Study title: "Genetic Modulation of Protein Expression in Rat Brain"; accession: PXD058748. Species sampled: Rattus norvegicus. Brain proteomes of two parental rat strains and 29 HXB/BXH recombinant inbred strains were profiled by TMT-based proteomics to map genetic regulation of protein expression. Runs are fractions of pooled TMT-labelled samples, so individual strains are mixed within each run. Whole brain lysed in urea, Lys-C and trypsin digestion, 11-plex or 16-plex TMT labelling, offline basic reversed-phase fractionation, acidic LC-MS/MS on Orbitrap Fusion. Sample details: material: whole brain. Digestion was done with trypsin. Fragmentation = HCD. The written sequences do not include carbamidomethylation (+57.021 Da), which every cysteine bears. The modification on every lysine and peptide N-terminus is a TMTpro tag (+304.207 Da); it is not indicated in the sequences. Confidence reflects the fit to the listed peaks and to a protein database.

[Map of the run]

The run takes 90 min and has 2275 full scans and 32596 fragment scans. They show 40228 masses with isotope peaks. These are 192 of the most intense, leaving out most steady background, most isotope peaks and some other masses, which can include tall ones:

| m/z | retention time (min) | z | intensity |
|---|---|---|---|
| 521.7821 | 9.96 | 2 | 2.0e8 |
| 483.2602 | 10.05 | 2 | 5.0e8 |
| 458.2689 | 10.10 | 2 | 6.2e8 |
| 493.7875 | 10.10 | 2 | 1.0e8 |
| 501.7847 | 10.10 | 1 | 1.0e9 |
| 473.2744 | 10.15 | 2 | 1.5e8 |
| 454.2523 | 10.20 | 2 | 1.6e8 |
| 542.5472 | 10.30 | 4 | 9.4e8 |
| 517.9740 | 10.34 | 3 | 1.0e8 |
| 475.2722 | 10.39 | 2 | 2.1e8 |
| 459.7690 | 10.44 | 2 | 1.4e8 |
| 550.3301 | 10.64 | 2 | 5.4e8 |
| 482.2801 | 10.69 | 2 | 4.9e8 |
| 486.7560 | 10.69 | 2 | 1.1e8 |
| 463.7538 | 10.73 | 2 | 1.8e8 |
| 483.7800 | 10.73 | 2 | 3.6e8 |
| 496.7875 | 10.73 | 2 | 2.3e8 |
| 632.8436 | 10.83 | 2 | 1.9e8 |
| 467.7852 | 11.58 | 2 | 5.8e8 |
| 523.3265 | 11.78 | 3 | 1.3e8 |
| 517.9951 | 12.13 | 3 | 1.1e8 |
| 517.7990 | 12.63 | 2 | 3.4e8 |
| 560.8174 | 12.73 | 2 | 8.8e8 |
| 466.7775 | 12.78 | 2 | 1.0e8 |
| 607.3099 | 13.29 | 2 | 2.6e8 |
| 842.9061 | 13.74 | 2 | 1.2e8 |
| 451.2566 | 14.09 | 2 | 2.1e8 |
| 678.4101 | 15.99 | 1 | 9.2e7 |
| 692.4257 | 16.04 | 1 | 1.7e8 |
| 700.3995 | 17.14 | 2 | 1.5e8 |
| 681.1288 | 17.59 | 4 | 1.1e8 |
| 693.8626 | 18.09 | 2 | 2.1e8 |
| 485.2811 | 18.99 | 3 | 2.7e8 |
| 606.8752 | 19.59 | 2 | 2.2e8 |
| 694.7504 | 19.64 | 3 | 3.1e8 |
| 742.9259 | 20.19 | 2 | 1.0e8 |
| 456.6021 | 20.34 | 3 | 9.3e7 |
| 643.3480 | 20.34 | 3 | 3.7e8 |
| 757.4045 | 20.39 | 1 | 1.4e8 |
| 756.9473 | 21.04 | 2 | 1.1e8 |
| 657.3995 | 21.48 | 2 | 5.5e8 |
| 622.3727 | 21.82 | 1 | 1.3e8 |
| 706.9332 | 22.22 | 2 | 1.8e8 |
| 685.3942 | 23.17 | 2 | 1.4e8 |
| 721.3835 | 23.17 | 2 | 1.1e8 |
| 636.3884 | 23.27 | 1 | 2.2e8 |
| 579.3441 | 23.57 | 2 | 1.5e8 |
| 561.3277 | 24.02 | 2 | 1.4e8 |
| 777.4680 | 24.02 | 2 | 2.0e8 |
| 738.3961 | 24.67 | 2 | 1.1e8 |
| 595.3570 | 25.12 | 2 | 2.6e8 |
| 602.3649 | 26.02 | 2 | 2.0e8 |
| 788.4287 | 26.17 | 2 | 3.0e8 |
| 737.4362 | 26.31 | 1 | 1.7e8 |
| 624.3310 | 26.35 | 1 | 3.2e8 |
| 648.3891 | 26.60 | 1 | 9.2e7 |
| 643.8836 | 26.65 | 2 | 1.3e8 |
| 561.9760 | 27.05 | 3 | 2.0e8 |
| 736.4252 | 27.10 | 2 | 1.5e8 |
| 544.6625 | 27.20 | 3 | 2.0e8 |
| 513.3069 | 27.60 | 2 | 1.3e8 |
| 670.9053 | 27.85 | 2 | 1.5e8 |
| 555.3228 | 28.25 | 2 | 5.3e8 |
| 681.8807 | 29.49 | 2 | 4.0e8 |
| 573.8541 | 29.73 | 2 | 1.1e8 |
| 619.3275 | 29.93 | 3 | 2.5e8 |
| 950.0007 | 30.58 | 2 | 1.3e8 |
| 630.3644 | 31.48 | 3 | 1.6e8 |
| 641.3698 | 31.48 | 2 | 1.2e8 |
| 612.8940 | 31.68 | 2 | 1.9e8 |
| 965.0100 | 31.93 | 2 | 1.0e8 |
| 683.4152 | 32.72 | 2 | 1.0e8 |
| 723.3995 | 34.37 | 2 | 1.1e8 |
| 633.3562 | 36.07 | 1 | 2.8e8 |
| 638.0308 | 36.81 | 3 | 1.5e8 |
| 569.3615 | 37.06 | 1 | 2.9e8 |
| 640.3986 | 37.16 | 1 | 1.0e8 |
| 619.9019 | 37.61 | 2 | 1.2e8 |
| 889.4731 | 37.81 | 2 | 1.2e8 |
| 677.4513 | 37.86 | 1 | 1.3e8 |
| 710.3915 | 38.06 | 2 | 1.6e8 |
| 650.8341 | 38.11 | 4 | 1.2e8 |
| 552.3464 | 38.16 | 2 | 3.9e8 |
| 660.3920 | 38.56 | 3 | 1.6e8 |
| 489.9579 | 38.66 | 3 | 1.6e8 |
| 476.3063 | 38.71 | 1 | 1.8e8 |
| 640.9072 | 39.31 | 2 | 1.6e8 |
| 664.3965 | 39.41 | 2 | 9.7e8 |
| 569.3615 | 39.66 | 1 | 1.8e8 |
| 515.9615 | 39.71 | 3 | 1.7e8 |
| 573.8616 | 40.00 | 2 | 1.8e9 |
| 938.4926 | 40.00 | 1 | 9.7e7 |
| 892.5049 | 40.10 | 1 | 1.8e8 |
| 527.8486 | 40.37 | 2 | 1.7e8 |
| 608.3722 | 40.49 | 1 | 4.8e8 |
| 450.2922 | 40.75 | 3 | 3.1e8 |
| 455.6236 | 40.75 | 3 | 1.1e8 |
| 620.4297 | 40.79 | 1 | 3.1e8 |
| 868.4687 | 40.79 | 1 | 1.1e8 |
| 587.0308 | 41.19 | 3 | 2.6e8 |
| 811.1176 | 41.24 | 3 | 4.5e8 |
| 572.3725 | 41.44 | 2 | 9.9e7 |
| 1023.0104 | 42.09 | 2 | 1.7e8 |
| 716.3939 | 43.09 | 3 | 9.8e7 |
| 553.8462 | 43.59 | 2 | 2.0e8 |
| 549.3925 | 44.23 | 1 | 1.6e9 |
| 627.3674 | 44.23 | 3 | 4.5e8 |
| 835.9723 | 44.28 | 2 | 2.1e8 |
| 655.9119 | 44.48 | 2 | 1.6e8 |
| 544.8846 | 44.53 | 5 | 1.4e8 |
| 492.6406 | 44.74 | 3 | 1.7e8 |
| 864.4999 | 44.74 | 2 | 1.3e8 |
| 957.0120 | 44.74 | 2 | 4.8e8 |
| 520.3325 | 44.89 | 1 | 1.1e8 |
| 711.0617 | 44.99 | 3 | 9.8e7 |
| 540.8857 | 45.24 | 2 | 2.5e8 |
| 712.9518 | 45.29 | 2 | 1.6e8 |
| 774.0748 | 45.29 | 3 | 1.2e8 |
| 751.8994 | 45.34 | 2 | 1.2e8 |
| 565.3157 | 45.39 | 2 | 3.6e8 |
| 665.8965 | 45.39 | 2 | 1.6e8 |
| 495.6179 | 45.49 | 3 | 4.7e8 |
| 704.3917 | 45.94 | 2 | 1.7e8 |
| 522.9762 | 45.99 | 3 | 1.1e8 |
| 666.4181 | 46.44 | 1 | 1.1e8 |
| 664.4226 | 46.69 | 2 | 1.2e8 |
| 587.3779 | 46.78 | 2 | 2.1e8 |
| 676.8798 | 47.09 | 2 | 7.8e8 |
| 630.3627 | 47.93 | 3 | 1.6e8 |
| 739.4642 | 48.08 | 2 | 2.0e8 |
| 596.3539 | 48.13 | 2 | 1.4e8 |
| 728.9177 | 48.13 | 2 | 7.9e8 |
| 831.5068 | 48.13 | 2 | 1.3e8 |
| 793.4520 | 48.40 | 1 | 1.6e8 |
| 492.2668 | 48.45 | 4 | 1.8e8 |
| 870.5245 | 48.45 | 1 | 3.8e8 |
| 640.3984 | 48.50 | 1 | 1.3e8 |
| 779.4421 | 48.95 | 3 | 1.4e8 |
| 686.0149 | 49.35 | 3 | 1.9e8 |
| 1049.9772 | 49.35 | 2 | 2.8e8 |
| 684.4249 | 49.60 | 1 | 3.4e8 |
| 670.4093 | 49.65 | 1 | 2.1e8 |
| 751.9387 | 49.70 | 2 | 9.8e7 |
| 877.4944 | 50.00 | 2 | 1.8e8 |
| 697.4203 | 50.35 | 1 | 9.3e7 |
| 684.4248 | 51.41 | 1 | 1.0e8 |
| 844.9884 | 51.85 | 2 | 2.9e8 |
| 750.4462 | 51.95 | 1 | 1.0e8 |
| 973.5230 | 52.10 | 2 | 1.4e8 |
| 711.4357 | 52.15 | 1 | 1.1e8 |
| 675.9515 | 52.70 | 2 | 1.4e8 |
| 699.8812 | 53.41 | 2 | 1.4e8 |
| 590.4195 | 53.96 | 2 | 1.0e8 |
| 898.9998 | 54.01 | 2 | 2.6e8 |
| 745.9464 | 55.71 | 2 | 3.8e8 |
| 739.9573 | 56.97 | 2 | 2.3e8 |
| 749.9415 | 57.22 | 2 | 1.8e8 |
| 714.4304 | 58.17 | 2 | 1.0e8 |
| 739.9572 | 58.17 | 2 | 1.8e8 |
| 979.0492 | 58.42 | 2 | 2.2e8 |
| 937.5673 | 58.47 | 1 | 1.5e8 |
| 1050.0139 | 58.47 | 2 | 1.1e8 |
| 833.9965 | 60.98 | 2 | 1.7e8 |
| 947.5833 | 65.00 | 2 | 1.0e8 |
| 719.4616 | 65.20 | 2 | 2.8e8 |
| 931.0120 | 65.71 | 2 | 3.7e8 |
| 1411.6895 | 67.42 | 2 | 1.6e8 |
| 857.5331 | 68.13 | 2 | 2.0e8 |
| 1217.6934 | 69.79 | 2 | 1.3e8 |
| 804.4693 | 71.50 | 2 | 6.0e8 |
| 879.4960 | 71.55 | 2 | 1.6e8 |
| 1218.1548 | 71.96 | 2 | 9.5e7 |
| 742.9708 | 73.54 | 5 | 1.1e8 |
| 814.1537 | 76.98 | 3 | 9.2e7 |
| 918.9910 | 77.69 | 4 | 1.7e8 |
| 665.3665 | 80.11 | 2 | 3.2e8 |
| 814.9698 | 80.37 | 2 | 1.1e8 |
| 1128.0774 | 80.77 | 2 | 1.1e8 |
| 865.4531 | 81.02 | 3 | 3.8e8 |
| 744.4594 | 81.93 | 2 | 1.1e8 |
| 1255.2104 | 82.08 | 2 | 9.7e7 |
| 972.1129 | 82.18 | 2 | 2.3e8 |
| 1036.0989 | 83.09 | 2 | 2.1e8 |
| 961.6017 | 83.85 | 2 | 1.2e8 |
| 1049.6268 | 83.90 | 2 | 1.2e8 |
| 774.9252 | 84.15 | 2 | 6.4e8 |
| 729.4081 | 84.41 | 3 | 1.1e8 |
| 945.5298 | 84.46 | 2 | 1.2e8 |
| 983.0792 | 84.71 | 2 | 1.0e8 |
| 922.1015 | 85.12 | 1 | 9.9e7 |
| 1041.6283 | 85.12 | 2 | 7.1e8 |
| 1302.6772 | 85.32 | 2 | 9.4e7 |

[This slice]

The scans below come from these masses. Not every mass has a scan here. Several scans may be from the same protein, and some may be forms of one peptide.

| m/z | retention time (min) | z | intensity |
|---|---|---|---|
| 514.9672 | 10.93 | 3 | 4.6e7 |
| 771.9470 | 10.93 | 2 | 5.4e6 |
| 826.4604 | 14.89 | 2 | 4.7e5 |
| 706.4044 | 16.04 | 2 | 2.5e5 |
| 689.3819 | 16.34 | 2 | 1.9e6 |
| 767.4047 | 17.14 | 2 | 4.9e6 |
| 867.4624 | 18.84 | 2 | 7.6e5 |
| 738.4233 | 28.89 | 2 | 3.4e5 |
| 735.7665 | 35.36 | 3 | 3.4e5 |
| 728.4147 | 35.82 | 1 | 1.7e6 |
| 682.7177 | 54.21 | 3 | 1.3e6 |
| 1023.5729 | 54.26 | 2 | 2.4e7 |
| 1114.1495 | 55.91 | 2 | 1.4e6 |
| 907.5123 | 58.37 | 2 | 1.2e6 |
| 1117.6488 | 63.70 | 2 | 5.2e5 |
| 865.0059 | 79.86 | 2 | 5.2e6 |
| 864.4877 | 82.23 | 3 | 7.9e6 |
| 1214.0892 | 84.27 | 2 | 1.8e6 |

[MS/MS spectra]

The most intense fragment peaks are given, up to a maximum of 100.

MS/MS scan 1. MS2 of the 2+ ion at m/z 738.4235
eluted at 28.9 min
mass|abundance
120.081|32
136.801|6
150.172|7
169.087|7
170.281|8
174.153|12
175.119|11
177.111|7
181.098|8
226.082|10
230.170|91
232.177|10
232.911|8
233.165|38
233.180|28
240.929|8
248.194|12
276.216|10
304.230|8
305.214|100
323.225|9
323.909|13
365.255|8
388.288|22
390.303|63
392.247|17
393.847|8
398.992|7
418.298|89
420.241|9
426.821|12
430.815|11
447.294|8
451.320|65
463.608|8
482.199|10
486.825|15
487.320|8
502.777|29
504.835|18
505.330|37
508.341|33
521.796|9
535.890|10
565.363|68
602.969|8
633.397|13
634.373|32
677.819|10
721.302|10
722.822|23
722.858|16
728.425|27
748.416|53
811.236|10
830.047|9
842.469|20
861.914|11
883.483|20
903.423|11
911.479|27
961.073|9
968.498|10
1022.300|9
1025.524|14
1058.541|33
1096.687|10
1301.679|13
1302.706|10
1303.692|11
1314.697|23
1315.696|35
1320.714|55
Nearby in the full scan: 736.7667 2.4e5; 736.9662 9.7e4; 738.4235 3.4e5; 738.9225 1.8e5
First choice: LTDNYNK
Conf.: moderate
Not ruled out: none found
Assigned peaks: 305.214 (tag ion), 390.303 (a1+), 418.298 (b1+), 451.320 (y1+), 565.363 (y2+), 634.373 (b3+), 728.425 (y3+), 748.416 (b4+), 842.469 (y4+), 883.483 (a5+), 911.479 (b5+), 1025.524 (b6+), 1058.541 (y6+)

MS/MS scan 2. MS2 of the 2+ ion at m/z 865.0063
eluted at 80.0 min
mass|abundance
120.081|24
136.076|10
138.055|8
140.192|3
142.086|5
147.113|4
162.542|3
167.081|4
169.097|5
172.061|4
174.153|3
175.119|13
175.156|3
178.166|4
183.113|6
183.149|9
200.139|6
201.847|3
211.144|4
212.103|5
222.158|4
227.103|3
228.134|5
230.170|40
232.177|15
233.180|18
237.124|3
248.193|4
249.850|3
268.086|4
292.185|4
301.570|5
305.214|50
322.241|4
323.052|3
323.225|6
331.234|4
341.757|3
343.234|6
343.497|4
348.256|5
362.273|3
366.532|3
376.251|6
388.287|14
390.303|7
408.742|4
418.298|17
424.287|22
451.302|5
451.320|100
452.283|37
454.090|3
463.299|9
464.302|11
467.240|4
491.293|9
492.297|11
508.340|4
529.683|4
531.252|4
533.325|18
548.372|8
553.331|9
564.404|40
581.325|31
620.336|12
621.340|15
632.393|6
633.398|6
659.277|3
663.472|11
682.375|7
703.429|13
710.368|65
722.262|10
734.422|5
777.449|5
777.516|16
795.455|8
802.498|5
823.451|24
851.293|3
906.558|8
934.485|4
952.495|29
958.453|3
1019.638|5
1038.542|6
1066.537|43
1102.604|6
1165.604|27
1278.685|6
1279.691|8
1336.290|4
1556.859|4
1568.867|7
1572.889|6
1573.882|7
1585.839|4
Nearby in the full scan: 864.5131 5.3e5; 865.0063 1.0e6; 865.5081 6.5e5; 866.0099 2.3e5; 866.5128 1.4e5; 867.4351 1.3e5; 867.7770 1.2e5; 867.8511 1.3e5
First choice: FEELENVLK
Conf.: very high
Not ruled out: none found
Assigned peaks: 120.081 (immonium F), 305.214 (tag ion), 424.287 (a1+), 451.320 (y1+), 452.283 (b1+), 553.331 (a2+), 564.404 (y2+), 581.325 (b2+), 663.472 (y3+), 682.375 (a3+), 710.368 (b3+), 777.516 (y4+), 795.455 (a4+), 823.451 (b4+), 906.558 (y5+), 934.485 (b5-H2O+), 952.495 (b5+), 1019.638 (y6+), 1038.542 (a6+), 1066.537 (b6+), 1165.604 (b7+), 1278.685 (b8+), 1279.691 (b8+ isotope)

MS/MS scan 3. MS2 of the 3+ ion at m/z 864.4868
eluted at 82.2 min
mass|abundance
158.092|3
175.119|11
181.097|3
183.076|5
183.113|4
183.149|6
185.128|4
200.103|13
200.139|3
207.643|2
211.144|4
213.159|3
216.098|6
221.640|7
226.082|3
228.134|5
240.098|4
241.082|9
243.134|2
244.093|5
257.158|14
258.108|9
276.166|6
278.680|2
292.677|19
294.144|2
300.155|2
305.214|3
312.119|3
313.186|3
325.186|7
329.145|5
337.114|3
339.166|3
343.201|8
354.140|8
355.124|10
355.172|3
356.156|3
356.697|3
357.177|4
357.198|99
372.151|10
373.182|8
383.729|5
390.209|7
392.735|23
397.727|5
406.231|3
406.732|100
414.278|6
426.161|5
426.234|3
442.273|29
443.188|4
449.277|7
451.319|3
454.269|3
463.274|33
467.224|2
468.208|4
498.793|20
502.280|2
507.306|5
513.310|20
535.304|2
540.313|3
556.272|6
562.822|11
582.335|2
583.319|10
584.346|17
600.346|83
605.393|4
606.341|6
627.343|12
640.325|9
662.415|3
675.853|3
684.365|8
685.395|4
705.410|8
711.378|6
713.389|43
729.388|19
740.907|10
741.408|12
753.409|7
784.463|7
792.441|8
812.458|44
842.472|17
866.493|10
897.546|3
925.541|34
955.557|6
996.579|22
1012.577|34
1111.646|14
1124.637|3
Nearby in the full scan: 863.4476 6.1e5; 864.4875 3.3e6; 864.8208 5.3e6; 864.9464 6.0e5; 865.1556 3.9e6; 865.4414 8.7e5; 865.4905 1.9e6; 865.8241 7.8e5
First choice: HAAEVLAQENLVGLLEPINTR
Conf.: very high
Not ruled out: none found
Assigned peaks: 158.092 (y1-NH3+), 175.119 (y1+), 183.149 (internal PI-CO), 185.128 (internal LA), 200.103 (internal AQ), 200.139 (internal NL-CO), 211.144 (internal PI), 213.159 (internal VL), 216.098 (internal NT), 221.640 (b1++), 226.082 (internal EN-H2O), 228.134 (internal NL), 240.098 (internal QE-H2O), 243.134 (internal LE), 244.093 (internal EN), 257.158 (b2++), 258.108 (internal QE), 276.166 (y2+), 292.677 (b3++), 300.155 (internal AEV), 305.214 (tag ion), 313.186 (internal LAQ), 325.186 (internal PIN), 329.145 (internal AQE), 339.166 (internal ENL-H2O), 354.140 (internal QEN-H2O), 357.177 (internal ENL), 357.198 (b4++), 372.151 (internal QEN), 373.182 (y3-NH3+), 390.209 (y3+), 397.727 (b5-H2O++), 406.732 (b5++), 414.278 (a1+), 426.234 (internal PINT), 442.273 (b1+), 443.188 (internal AQEN), 454.269 (b6-H2O++), 463.274 (b6++), 498.793 (b7++), 513.310 (b2+), 562.822 (b8++), 582.335 (y5-H2O+), 583.319 (y5-NH3+), 584.346 (b3+), 600.346 (y5+), 627.343 (b9++), 675.853 (b10-NH3++), 684.365 (b10++), 685.395 (a4+), 711.378 (y6-H2O+), 713.389 (b4+), 729.388 (y6+), 740.907 (b11++), 741.408 (b11++ isotope), 784.463 (a5+), 812.458 (b5+), 842.472 (y7+), 866.493 (b14-H2O++), 897.546 (a6+), 925.541 (b6+), 955.557 (y8+), 996.579 (b7+), 1012.577 (y9+), 1111.646 (y10+), 1124.637 (b8+)

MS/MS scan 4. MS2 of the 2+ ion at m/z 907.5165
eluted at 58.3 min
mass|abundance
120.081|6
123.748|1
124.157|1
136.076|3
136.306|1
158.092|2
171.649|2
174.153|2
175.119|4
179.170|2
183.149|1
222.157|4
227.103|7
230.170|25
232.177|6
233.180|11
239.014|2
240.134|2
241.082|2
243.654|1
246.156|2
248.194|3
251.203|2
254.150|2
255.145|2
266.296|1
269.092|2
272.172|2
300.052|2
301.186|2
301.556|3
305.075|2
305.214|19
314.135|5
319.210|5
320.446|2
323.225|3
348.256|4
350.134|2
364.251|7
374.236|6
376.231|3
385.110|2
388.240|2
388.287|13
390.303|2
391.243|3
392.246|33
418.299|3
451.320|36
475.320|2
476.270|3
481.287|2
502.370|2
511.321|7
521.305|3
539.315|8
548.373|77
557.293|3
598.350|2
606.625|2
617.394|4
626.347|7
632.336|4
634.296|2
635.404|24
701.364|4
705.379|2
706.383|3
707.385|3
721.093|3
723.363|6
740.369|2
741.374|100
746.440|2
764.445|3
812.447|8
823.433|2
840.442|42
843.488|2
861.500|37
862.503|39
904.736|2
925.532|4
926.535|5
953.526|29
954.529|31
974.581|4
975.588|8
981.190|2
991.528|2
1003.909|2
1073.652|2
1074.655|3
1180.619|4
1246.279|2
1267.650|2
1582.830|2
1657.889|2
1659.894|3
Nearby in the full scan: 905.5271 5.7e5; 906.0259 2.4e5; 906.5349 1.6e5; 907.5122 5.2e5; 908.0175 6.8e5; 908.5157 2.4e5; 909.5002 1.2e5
First choice: SFSDVLPESPK
Conf.: very high
Not ruled out: none found
Assigned peaks: 120.081 (immonium F), 227.103 (internal PE), 305.214 (tag ion), 314.135 (internal PES), 350.134 (internal FSD), 364.251 (a1+), 392.246 (b1+), 451.320 (y1+), 511.321 (a2+), 521.305 (b2-H2O+), 539.315 (b2+), 548.373 (y2+), 598.350 (a3+), 617.394 (y3-H2O+), 626.347 (b3+), 635.404 (y3+), 723.363 (b4-H2O+), 741.374 (b4+), 746.440 (y4-H2O+), 764.445 (y4+), 812.447 (a5+), 840.442 (b5+), 843.488 (y5-H2O+), 861.500 (y5+), 862.503 (y5+ isotope), 925.532 (a6+), 953.526 (b6+), 954.529 (b6+ isotope), 974.581 (y6+), 1073.652 (y7+), 1074.655 (y7+ isotope)

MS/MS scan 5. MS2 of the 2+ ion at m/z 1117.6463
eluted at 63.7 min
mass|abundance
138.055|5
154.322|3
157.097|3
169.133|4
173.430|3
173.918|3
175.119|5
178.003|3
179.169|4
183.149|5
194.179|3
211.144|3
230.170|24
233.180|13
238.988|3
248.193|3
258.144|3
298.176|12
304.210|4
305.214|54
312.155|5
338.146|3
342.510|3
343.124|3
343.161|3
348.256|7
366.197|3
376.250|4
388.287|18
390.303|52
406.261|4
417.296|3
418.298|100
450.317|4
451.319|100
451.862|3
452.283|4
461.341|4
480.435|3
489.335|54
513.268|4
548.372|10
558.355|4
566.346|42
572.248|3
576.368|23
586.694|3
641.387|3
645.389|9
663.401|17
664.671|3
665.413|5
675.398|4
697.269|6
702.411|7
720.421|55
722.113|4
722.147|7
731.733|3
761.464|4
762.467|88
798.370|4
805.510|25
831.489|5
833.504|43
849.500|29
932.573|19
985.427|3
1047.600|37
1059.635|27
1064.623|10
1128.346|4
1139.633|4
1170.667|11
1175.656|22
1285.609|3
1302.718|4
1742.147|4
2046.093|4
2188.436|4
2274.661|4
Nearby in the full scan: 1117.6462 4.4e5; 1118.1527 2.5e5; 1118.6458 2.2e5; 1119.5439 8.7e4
First choice: IASSGIVDQPLSPVDK
Conf.: very high
Not ruled out: none found
Assigned peaks: 183.149 (internal PL-CO), 211.144 (internal PL), 258.144 (internal SGI), 298.176 (internal PLS), 305.214 (tag ion), 312.155 (internal PVD), 343.161 (internal VDQ), 390.303 (a1+), 418.298 (b1+), 451.319 (y1+), 461.341 (a2+), 489.335 (b2+), 548.372 (a3+), 558.355 (b3-H2O+), 566.346 (y2+), 576.368 (b3+), 645.389 (b4-H2O+), 663.401 (b4+), 665.413 (y3+), 702.411 (b5-H2O+), 720.421 (b5+), 762.467 (y4+), 805.510 (a6+), 831.489 (y5-H2O+), 833.504 (b6+), 849.500 (y5+), 932.573 (b7+), 1047.600 (b8+), 1059.635 (y7+), 1170.667 (y8-NH3+), 1175.656 (b9+), 1302.718 (y9+)

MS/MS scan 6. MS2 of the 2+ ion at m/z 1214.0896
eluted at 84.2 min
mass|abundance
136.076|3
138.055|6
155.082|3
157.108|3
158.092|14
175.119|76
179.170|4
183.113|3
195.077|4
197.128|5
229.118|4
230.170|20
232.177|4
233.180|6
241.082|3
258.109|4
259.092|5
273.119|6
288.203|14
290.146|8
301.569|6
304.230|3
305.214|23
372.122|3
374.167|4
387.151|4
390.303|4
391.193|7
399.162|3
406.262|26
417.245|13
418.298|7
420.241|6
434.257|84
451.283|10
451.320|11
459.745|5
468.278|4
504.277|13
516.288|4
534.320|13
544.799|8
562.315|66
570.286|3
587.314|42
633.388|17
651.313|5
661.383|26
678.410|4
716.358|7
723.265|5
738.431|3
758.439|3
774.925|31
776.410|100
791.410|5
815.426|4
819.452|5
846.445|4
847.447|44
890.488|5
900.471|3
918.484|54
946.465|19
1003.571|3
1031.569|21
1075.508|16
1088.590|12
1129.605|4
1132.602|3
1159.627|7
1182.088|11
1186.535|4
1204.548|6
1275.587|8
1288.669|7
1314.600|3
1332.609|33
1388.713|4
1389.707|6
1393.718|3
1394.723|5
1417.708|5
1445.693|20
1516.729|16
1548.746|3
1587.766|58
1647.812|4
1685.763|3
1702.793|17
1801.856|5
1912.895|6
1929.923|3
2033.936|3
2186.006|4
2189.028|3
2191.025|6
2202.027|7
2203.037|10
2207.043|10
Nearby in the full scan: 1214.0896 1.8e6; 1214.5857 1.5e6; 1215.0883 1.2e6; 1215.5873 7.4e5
First choice: EQVDAALGAEEMVEM(ox)LTDR
Conf.: very high
Not ruled out: none found
Assigned peaks: 157.108 (y1-H2O+), 158.092 (y1-NH3+), 175.119 (y1+), 229.118 (internal VE), 241.082 (internal EE-H2O), 258.109 (internal DAA), 259.092 (internal EE), 273.119 (y2-NH3+), 290.146 (y2+), 305.214 (tag ion), 374.167 (y3-NH3+), 387.151 (internal GAEE), 391.193 (y3+), 406.262 (a1+), 434.257 (b1+), 504.277 (y4+), 534.320 (a2+), 562.315 (b2+), 587.314 (y5-CH4SO+), 633.388 (a3+), 651.313 (y5+), 661.383 (b3+), 716.358 (y6-CH4SO+), 776.410 (b4+), 815.426 (y7-CH4SO+), 819.452 (a5+), 847.447 (b5+), 890.488 (a6+), 900.471 (b6-H2O+), 918.484 (b6+), 946.465 (y8-CH4SO+), 1003.571 (a7+), 1031.569 (b7+), 1075.508 (y9-CH4SO+), 1088.590 (b8+), 1159.627 (b9+), 1182.088 (parent-CH4SO++), 1204.548 (y10-CH4SO+), 1275.587 (y11-CH4SO+), 1288.669 (b10+), 1332.609 (y12-CH4SO+), 1417.708 (b11+), 1445.693 (y13-CH4SO+), 1516.729 (y14-CH4SO+), 1548.746 (b12+), 1587.766 (y15-CH4SO+), 1647.812 (b13+), 1702.793 (y16-CH4SO+), 1801.856 (y17-CH4SO+), 1929.923 (y18-CH4SO+)

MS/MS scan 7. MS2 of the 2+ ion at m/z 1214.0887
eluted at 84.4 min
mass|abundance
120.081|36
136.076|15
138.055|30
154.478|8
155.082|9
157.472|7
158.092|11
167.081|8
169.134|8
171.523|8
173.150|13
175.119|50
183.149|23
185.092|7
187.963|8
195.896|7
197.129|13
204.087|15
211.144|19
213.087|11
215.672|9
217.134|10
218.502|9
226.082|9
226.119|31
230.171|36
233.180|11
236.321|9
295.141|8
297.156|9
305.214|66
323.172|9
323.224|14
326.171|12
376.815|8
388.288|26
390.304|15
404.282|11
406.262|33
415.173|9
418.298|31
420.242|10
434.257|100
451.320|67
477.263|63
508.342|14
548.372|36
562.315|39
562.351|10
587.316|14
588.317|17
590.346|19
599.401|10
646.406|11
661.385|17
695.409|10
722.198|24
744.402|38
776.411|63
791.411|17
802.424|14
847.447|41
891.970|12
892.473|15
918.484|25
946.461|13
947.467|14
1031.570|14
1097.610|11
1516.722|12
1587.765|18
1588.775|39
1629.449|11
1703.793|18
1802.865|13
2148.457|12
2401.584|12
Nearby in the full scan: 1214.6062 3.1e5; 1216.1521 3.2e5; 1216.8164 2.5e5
First choice: EQVDAALGAEEM(ox)VEMLTDR
Conf.: low
Not ruled out: EQVDAALGAEEMVEM(ox)LTDR, low
Assigned peaks for the leading candidate: 158.092 (y1-NH3+), 175.119 (y1+), 305.214 (tag ion), 406.262 (a1+), 434.257 (b1+), 562.315 (b2+), 661.385 (b3+), 776.411 (b4+), 847.447 (b5+), 918.484 (b6+), 946.461 (y8-CH4SO+), 947.467 (y8-CH4SO+ isotope), 1031.570 (b7+), 1516.722 (y14-CH4SO+), 1587.765 (y15-CH4SO+)

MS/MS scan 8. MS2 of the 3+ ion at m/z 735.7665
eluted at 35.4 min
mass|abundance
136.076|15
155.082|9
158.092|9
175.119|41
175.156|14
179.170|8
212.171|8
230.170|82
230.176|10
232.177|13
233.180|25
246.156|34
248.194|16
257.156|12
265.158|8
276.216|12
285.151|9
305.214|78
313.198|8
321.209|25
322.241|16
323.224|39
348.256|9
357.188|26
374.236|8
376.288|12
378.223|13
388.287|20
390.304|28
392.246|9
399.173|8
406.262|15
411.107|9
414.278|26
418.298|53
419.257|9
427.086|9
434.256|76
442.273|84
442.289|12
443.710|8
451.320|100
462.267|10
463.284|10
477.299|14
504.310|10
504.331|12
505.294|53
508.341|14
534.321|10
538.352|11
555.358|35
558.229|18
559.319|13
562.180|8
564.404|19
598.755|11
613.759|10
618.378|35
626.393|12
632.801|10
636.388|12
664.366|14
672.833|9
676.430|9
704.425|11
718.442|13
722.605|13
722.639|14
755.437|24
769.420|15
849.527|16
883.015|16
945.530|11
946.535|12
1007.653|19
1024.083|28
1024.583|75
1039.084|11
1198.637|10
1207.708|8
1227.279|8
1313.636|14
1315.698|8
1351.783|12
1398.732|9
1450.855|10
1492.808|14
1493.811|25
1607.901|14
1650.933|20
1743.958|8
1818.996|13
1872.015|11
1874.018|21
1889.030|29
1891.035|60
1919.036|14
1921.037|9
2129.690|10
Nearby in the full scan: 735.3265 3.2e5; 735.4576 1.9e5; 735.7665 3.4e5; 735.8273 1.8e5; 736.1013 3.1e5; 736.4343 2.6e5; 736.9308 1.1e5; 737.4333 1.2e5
First choice: HIAEVSQEVTRSLK
Conf.: very high
Not ruled out: none found
Assigned peaks: 305.214 (tag ion), 378.223 (b4++), 414.278 (a1+), 442.273 (b1+), 451.320 (y1+), 462.267 (b6-H2O++), 504.331 (y6++), 555.358 (b2+), 564.404 (y2+), 626.393 (b3+), 755.437 (b4+), 769.420 (b11-NH3++), 1007.653 (y6+), 1198.637 (b8+), 1351.783 (y9+), 1450.855 (y10+), 1650.933 (y12+)

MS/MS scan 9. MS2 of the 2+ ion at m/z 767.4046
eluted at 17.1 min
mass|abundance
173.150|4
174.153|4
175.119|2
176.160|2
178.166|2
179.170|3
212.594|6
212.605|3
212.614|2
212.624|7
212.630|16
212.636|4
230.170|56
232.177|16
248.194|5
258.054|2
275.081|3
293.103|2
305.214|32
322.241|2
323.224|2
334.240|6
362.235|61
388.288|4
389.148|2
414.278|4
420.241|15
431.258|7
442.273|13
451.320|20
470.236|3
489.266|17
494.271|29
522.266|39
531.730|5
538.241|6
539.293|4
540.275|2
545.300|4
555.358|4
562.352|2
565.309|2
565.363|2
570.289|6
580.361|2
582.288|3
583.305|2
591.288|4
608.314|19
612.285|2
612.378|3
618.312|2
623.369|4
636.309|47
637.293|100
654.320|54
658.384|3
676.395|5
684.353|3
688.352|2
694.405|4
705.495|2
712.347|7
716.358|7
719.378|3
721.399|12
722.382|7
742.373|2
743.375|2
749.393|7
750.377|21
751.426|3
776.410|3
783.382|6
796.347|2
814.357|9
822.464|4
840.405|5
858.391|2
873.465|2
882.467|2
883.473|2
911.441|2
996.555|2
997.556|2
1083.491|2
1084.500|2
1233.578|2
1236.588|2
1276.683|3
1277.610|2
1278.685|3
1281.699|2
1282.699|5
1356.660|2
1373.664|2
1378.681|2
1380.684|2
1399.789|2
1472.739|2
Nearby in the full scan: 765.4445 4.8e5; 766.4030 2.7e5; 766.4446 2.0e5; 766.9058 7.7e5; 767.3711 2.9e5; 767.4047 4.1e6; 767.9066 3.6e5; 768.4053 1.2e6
First choice: DYEAGAGDK
Conf.: high
Not ruled out: none found
Assigned peaks: 305.214 (tag ion), 420.241 (b1+), 451.320 (y1+), 583.305 (b2+), 623.369 (y3+), 676.395 (y4-H2O+), 684.353 (a3+), 694.405 (y4+), 712.347 (b3+), 751.426 (y5+), 783.382 (b4+), 822.464 (y6+), 840.405 (b5+), 911.441 (b6+), 1083.491 (b8+), 1084.500 (b8+ isotope)

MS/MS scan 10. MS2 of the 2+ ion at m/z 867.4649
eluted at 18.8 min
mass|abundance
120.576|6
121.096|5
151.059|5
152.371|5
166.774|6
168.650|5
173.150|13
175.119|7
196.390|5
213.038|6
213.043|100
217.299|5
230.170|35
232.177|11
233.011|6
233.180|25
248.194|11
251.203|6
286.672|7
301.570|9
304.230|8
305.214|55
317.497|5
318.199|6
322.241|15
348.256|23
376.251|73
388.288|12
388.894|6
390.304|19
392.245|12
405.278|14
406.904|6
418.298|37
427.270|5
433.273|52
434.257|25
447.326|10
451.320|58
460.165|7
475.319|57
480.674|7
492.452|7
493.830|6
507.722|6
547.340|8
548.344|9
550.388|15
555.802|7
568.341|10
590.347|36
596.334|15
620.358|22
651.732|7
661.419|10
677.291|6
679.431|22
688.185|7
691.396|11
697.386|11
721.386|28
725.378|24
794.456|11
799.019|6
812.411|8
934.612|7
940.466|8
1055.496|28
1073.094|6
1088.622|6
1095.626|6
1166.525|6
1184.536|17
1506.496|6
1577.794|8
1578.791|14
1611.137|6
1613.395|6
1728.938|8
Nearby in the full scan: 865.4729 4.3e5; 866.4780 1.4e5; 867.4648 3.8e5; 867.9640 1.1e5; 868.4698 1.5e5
First choice: QYESQDEVK
Conf.: very high
Not ruled out: none found
Assigned peaks: 305.214 (tag ion), 405.278 (a1+), 433.273 (b1+), 451.320 (y1+), 460.165 (internal ESQD), 550.388 (y2+), 568.341 (a2+), 596.334 (b2+), 661.419 (y3-H2O+), 679.431 (y3+), 697.386 (a3+), 725.378 (b3+), 794.456 (y4+), 812.411 (b4+), 940.466 (b5+), 1055.496 (b6+), 1166.525 (b7-H2O+), 1184.536 (b7+)

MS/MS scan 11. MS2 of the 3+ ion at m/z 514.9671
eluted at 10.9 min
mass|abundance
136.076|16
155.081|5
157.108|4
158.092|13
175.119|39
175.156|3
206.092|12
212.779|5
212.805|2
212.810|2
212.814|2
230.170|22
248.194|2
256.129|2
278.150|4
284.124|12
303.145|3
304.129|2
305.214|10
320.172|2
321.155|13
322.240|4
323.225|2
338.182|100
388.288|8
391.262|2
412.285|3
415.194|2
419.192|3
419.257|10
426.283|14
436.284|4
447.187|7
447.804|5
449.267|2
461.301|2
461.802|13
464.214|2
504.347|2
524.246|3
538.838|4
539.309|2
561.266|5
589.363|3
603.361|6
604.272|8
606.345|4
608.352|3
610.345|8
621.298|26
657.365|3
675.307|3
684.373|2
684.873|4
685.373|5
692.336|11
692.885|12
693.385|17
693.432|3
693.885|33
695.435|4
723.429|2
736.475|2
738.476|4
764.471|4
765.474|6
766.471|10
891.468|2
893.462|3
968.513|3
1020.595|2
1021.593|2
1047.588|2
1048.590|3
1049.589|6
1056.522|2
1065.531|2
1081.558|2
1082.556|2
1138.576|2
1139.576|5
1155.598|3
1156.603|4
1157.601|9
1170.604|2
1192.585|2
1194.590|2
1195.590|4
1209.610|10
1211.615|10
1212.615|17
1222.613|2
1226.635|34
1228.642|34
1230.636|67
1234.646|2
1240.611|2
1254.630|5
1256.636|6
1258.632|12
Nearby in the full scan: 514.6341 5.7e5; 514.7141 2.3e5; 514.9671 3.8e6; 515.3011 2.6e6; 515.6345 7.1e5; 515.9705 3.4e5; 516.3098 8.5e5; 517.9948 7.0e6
First choice: NKAPGEYR
Conf.: very high
Not ruled out: none found
Assigned peaks: 136.076 (immonium Y), 157.108 (y1-H2O+), 158.092 (y1-NH3+), 175.119 (y1+), 284.124 (internal PGE), 305.214 (tag ion), 320.172 (y2-H2O+), 321.155 (y2-NH3+), 338.182 (y2+), 391.262 (a1+), 419.257 (b1+), 426.283 (b2++), 447.187 (internal PGEY), 461.802 (b3++), 524.246 (y4+), 538.838 (b5++), 603.361 (b6++), 604.272 (y5-NH3+), 621.298 (y5+), 675.307 (y6-NH3+), 692.336 (y6+)

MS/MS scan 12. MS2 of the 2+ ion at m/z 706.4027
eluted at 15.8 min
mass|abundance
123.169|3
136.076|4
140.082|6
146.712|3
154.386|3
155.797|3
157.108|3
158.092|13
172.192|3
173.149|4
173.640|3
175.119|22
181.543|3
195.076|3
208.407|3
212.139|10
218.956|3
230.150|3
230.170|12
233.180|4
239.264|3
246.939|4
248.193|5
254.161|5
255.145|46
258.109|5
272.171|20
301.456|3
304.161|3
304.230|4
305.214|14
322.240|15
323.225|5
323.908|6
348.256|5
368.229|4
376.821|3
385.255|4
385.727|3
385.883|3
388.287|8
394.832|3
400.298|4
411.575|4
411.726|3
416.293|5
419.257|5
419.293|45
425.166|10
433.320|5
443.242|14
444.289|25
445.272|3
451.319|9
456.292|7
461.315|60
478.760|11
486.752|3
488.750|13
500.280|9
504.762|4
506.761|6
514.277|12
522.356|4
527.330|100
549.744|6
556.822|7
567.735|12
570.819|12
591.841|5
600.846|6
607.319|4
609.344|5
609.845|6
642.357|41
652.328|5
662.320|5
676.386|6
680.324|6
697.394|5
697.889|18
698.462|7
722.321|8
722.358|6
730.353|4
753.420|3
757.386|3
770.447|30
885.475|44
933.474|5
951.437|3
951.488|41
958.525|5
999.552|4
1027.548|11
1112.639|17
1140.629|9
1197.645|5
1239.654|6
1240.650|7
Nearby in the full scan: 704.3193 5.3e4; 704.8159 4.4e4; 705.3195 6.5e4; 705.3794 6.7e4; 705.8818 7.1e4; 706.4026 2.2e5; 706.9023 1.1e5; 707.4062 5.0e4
First choice: RPPDDAALPR
Conf.: very high
Not ruled out: none found
Assigned peaks: 157.108 (y1-H2O+), 158.092 (y1-NH3+), 175.119 (y1+), 254.161 (y2-H2O+), 255.145 (y2-NH3+), 258.109 (internal DAA), 272.171 (y2+), 305.214 (tag ion), 368.229 (y3-NH3+), 385.255 (y3+), 425.166 (internal PPDD), 433.320 (a1+), 443.242 (b5++), 456.292 (y4+), 461.315 (b1+), 478.760 (b6++), 514.277 (b7++), 527.330 (y5+), 570.819 (b8++), 642.357 (y6+), 697.394 (parent-H2O++), 697.889 (parent-NH3++), 753.420 (b4-NH3+), 757.386 (y7+), 770.447 (b4+), 885.475 (b5+), 933.474 (y9-H2O+), 951.488 (y9+), 999.552 (a7+), 1027.548 (b7+), 1112.639 (a8+), 1140.629 (b8+)

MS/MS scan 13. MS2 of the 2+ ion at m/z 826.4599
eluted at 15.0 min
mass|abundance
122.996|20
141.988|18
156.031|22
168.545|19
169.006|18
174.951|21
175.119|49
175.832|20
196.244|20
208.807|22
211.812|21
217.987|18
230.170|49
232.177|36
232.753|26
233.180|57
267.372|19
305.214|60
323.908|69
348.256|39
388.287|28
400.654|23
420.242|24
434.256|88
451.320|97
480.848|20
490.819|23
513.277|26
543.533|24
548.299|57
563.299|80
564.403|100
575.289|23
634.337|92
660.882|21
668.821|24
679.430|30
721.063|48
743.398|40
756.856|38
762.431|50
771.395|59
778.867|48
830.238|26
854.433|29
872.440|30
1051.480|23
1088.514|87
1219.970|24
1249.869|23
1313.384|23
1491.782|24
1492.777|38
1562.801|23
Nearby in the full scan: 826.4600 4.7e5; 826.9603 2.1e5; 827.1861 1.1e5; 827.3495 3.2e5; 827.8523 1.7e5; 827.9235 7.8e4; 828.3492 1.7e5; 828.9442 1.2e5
First choice: EEAHTTDLK
Conf.: very high
Not ruled out: none found
Assigned peaks: 305.214 (tag ion), 434.256 (b1+), 451.320 (y1+), 563.299 (b2+), 564.403 (y2+), 634.337 (b3+), 679.430 (y3+), 743.398 (a4+), 771.395 (b4+), 854.433 (b5-H2O+), 872.440 (b5+), 1088.514 (b7+)

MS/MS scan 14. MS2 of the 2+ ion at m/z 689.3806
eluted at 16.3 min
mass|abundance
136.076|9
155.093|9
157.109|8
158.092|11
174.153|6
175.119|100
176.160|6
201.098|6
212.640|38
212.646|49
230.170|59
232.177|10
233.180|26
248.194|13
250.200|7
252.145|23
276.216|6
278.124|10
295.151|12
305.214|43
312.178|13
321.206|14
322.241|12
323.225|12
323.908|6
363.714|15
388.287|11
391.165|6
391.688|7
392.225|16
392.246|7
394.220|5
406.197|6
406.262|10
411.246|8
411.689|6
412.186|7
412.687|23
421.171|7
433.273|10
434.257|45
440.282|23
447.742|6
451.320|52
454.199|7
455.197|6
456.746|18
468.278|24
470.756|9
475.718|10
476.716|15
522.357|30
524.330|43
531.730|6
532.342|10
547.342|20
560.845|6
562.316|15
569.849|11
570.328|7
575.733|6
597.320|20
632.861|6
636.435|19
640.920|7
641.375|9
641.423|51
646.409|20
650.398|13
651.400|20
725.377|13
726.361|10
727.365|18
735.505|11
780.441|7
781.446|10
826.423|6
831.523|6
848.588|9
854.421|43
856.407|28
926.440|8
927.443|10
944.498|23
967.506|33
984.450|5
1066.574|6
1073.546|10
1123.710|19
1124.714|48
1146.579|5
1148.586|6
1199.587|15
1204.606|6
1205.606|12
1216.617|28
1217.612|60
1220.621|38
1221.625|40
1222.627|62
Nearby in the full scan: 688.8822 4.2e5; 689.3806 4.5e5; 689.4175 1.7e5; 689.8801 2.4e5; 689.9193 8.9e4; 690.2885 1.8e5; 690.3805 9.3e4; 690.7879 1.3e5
First choice: EQYELVHR
Conf.: high
Not ruled out: none found
Assigned peaks: 136.076 (immonium Y), 157.109 (y1-H2O+), 158.092 (y1-NH3+), 175.119 (y1+), 295.151 (y2-NH3+), 305.214 (tag ion), 312.178 (y2+), 394.220 (y3-NH3+), 406.197 (internal YEL), 406.262 (a1+), 411.246 (y3+), 421.171 (internal QYE), 434.257 (b1+), 524.330 (y4+), 562.316 (b2+), 725.377 (b3+), 826.423 (a4+), 854.421 (b4+), 944.498 (y7+), 967.506 (b5+), 1066.574 (b6+)

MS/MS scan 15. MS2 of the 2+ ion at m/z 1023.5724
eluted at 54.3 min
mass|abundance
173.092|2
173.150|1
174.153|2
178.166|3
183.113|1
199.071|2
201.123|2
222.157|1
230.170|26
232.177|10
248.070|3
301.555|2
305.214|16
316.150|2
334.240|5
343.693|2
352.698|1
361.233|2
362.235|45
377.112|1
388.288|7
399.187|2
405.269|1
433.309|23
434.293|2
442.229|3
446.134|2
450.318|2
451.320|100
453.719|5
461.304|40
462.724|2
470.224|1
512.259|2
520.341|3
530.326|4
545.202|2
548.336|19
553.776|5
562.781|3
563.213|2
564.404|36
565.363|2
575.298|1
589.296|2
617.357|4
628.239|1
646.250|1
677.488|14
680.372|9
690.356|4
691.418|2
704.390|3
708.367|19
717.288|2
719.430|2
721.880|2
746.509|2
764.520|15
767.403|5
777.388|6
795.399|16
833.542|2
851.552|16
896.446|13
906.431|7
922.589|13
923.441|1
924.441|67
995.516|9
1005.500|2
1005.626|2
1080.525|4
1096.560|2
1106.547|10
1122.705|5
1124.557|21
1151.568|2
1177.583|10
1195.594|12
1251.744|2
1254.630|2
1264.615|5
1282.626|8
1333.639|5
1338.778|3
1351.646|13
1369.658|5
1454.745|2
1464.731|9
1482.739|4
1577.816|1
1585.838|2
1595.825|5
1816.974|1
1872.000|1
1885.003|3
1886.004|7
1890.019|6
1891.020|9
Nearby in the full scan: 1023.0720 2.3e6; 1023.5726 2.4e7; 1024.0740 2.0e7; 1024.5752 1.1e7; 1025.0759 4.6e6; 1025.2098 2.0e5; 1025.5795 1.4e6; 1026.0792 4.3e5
First choice: GVSCSEVTASSLIK
Conf.: very high
Not ruled out: none found
Assigned peaks: 173.092 (internal TA), 183.113 (internal VT-H2O), 201.123 (internal VT), 248.070 (internal SC), 305.214 (tag ion), 316.150 (internal SEV), 334.240 (a1+), 362.235 (b1+), 377.112 (internal CSE), 433.309 (a2+), 434.293 (y1-NH3+), 451.320 (y1+), 461.304 (b2+), 520.341 (a3+), 530.326 (b3-H2O+), 548.336 (b3+), 564.404 (y2+), 677.488 (y3+), 680.372 (a4+), 690.356 (b4-H2O+), 708.367 (b4+), 746.509 (y4-H2O+), 764.520 (y4+), 767.403 (a5+), 777.388 (b5-H2O+), 795.399 (b5+), 833.542 (y5-H2O+), 851.552 (y5+), 896.446 (a6+), 906.431 (b6-H2O+), 922.589 (y6+), 924.441 (b6+), 1005.500 (b7-H2O+), 1005.626 (y7-H2O+), 1096.560 (a8+), 1106.547 (b8-H2O+), 1122.705 (y8+), 1124.557 (b8+), 1177.583 (b9-H2O+), 1195.594 (b9+), 1251.744 (y9+), 1254.630 (a10+), 1264.615 (b10-H2O+), 1282.626 (b10+), 1338.778 (y10+), 1351.646 (b11-H2O+), 1369.658 (b11+), 1454.745 (a12+), 1464.731 (b12-H2O+), 1482.739 (b12+), 1577.816 (b13-H2O+), 1585.838 (y12+), 1595.825 (b13+)

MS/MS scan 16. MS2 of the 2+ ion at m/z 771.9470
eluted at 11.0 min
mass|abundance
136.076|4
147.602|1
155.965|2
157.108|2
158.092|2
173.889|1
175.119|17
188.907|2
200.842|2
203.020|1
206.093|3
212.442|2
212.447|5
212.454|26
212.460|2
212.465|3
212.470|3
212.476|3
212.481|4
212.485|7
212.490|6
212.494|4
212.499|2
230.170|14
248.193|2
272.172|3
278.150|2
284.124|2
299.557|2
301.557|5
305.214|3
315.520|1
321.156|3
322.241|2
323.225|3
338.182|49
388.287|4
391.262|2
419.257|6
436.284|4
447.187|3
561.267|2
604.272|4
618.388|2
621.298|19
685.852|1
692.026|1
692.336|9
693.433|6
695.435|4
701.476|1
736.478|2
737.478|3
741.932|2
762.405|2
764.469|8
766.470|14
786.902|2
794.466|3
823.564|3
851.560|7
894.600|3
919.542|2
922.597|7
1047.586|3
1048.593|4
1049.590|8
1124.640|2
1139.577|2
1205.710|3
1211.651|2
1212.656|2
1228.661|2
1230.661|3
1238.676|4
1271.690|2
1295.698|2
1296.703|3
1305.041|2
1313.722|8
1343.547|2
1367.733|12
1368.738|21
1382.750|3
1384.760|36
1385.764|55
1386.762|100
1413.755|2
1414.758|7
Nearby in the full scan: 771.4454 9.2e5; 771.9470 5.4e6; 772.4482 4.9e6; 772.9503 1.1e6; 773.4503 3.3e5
The same neutral mass as scan 11, at another charge and at about the same time. Shared peaks include that scan's b1+, y1+, y2+, y5+ and y6+.
First choice: NKAPGEYR
Conf.: high
Not ruled out: none found
Assigned peaks: 136.076 (immonium Y), 157.108 (y1-H2O+), 158.092 (y1-NH3+), 175.119 (y1+), 284.124 (internal PGE), 305.214 (tag ion), 321.156 (y2-NH3+), 338.182 (y2+), 391.262 (a1+), 419.257 (b1+), 447.187 (internal PGEY), 604.272 (y5-NH3+), 621.298 (y5+), 692.336 (y6+), 823.564 (a2+), 851.560 (b2+), 894.600 (a3+), 922.597 (b3+), 1124.640 (y7+), 1205.710 (b6+)

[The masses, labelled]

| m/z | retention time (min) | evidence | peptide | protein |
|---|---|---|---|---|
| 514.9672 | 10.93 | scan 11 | NKAPGEYR | Stxbp1 |
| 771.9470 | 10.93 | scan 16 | NKAPGEYR | Stxbp1 |
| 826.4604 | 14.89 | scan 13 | EEAHTTDLK | Cttnbp2 |
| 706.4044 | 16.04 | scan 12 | RPPDDAALPR | Ildr2 |
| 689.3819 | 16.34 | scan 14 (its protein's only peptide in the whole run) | EQYELVHR | Ptpn12 (rests on one peptide) |
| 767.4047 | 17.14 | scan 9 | DYEAGAGDK | Cttnbp2 |
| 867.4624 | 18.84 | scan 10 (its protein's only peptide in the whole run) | QYESQDEVK | Ift140 (rests on one peptide) |
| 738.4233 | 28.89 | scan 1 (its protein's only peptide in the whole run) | LTDNYNK (uncertain) | Plxnd1, if the peptide is right (rests on one peptide) |
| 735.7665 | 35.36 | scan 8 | HIAEVSQEVTRSLK | Stxbp1 |
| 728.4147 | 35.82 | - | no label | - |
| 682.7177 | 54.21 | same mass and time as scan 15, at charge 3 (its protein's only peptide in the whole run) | GVSCSEVTASSLIK | Add2 (rests on one peptide) |
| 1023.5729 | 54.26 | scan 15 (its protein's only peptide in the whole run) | GVSCSEVTASSLIK | Add2 (rests on one peptide) |
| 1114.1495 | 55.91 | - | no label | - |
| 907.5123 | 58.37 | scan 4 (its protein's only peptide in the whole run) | SFSDVLPESPK | Garnl3 (rests on one peptide) |
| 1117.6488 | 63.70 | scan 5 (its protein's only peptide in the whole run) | IASSGIVDQPLSPVDK | Tmtc3 (rests on one peptide) |
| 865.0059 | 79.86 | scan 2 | FEELENVLK | Ktn1 |
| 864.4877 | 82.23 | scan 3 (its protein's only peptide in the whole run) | HAAEVLAQENLVGLLEPINTR | Hyi (rests on one peptide) |
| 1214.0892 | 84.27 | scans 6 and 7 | EQVDAALGAEEMVEM(ox)LTDR | Dctn1 |

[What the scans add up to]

- Scans 8, 11 and 16: 2 peptides of Syntaxin-binding protein 1 (Stxbp1, P61765). These scans cover residues 295-308 and 525-532 of its 594 residues.
- Scans 9 and 13: 2 peptides of Cortactin-binding protein 2 (Cttnbp2, Q2IBD4). These scans cover residues 90-98 and 247-255 of its 1649 residues.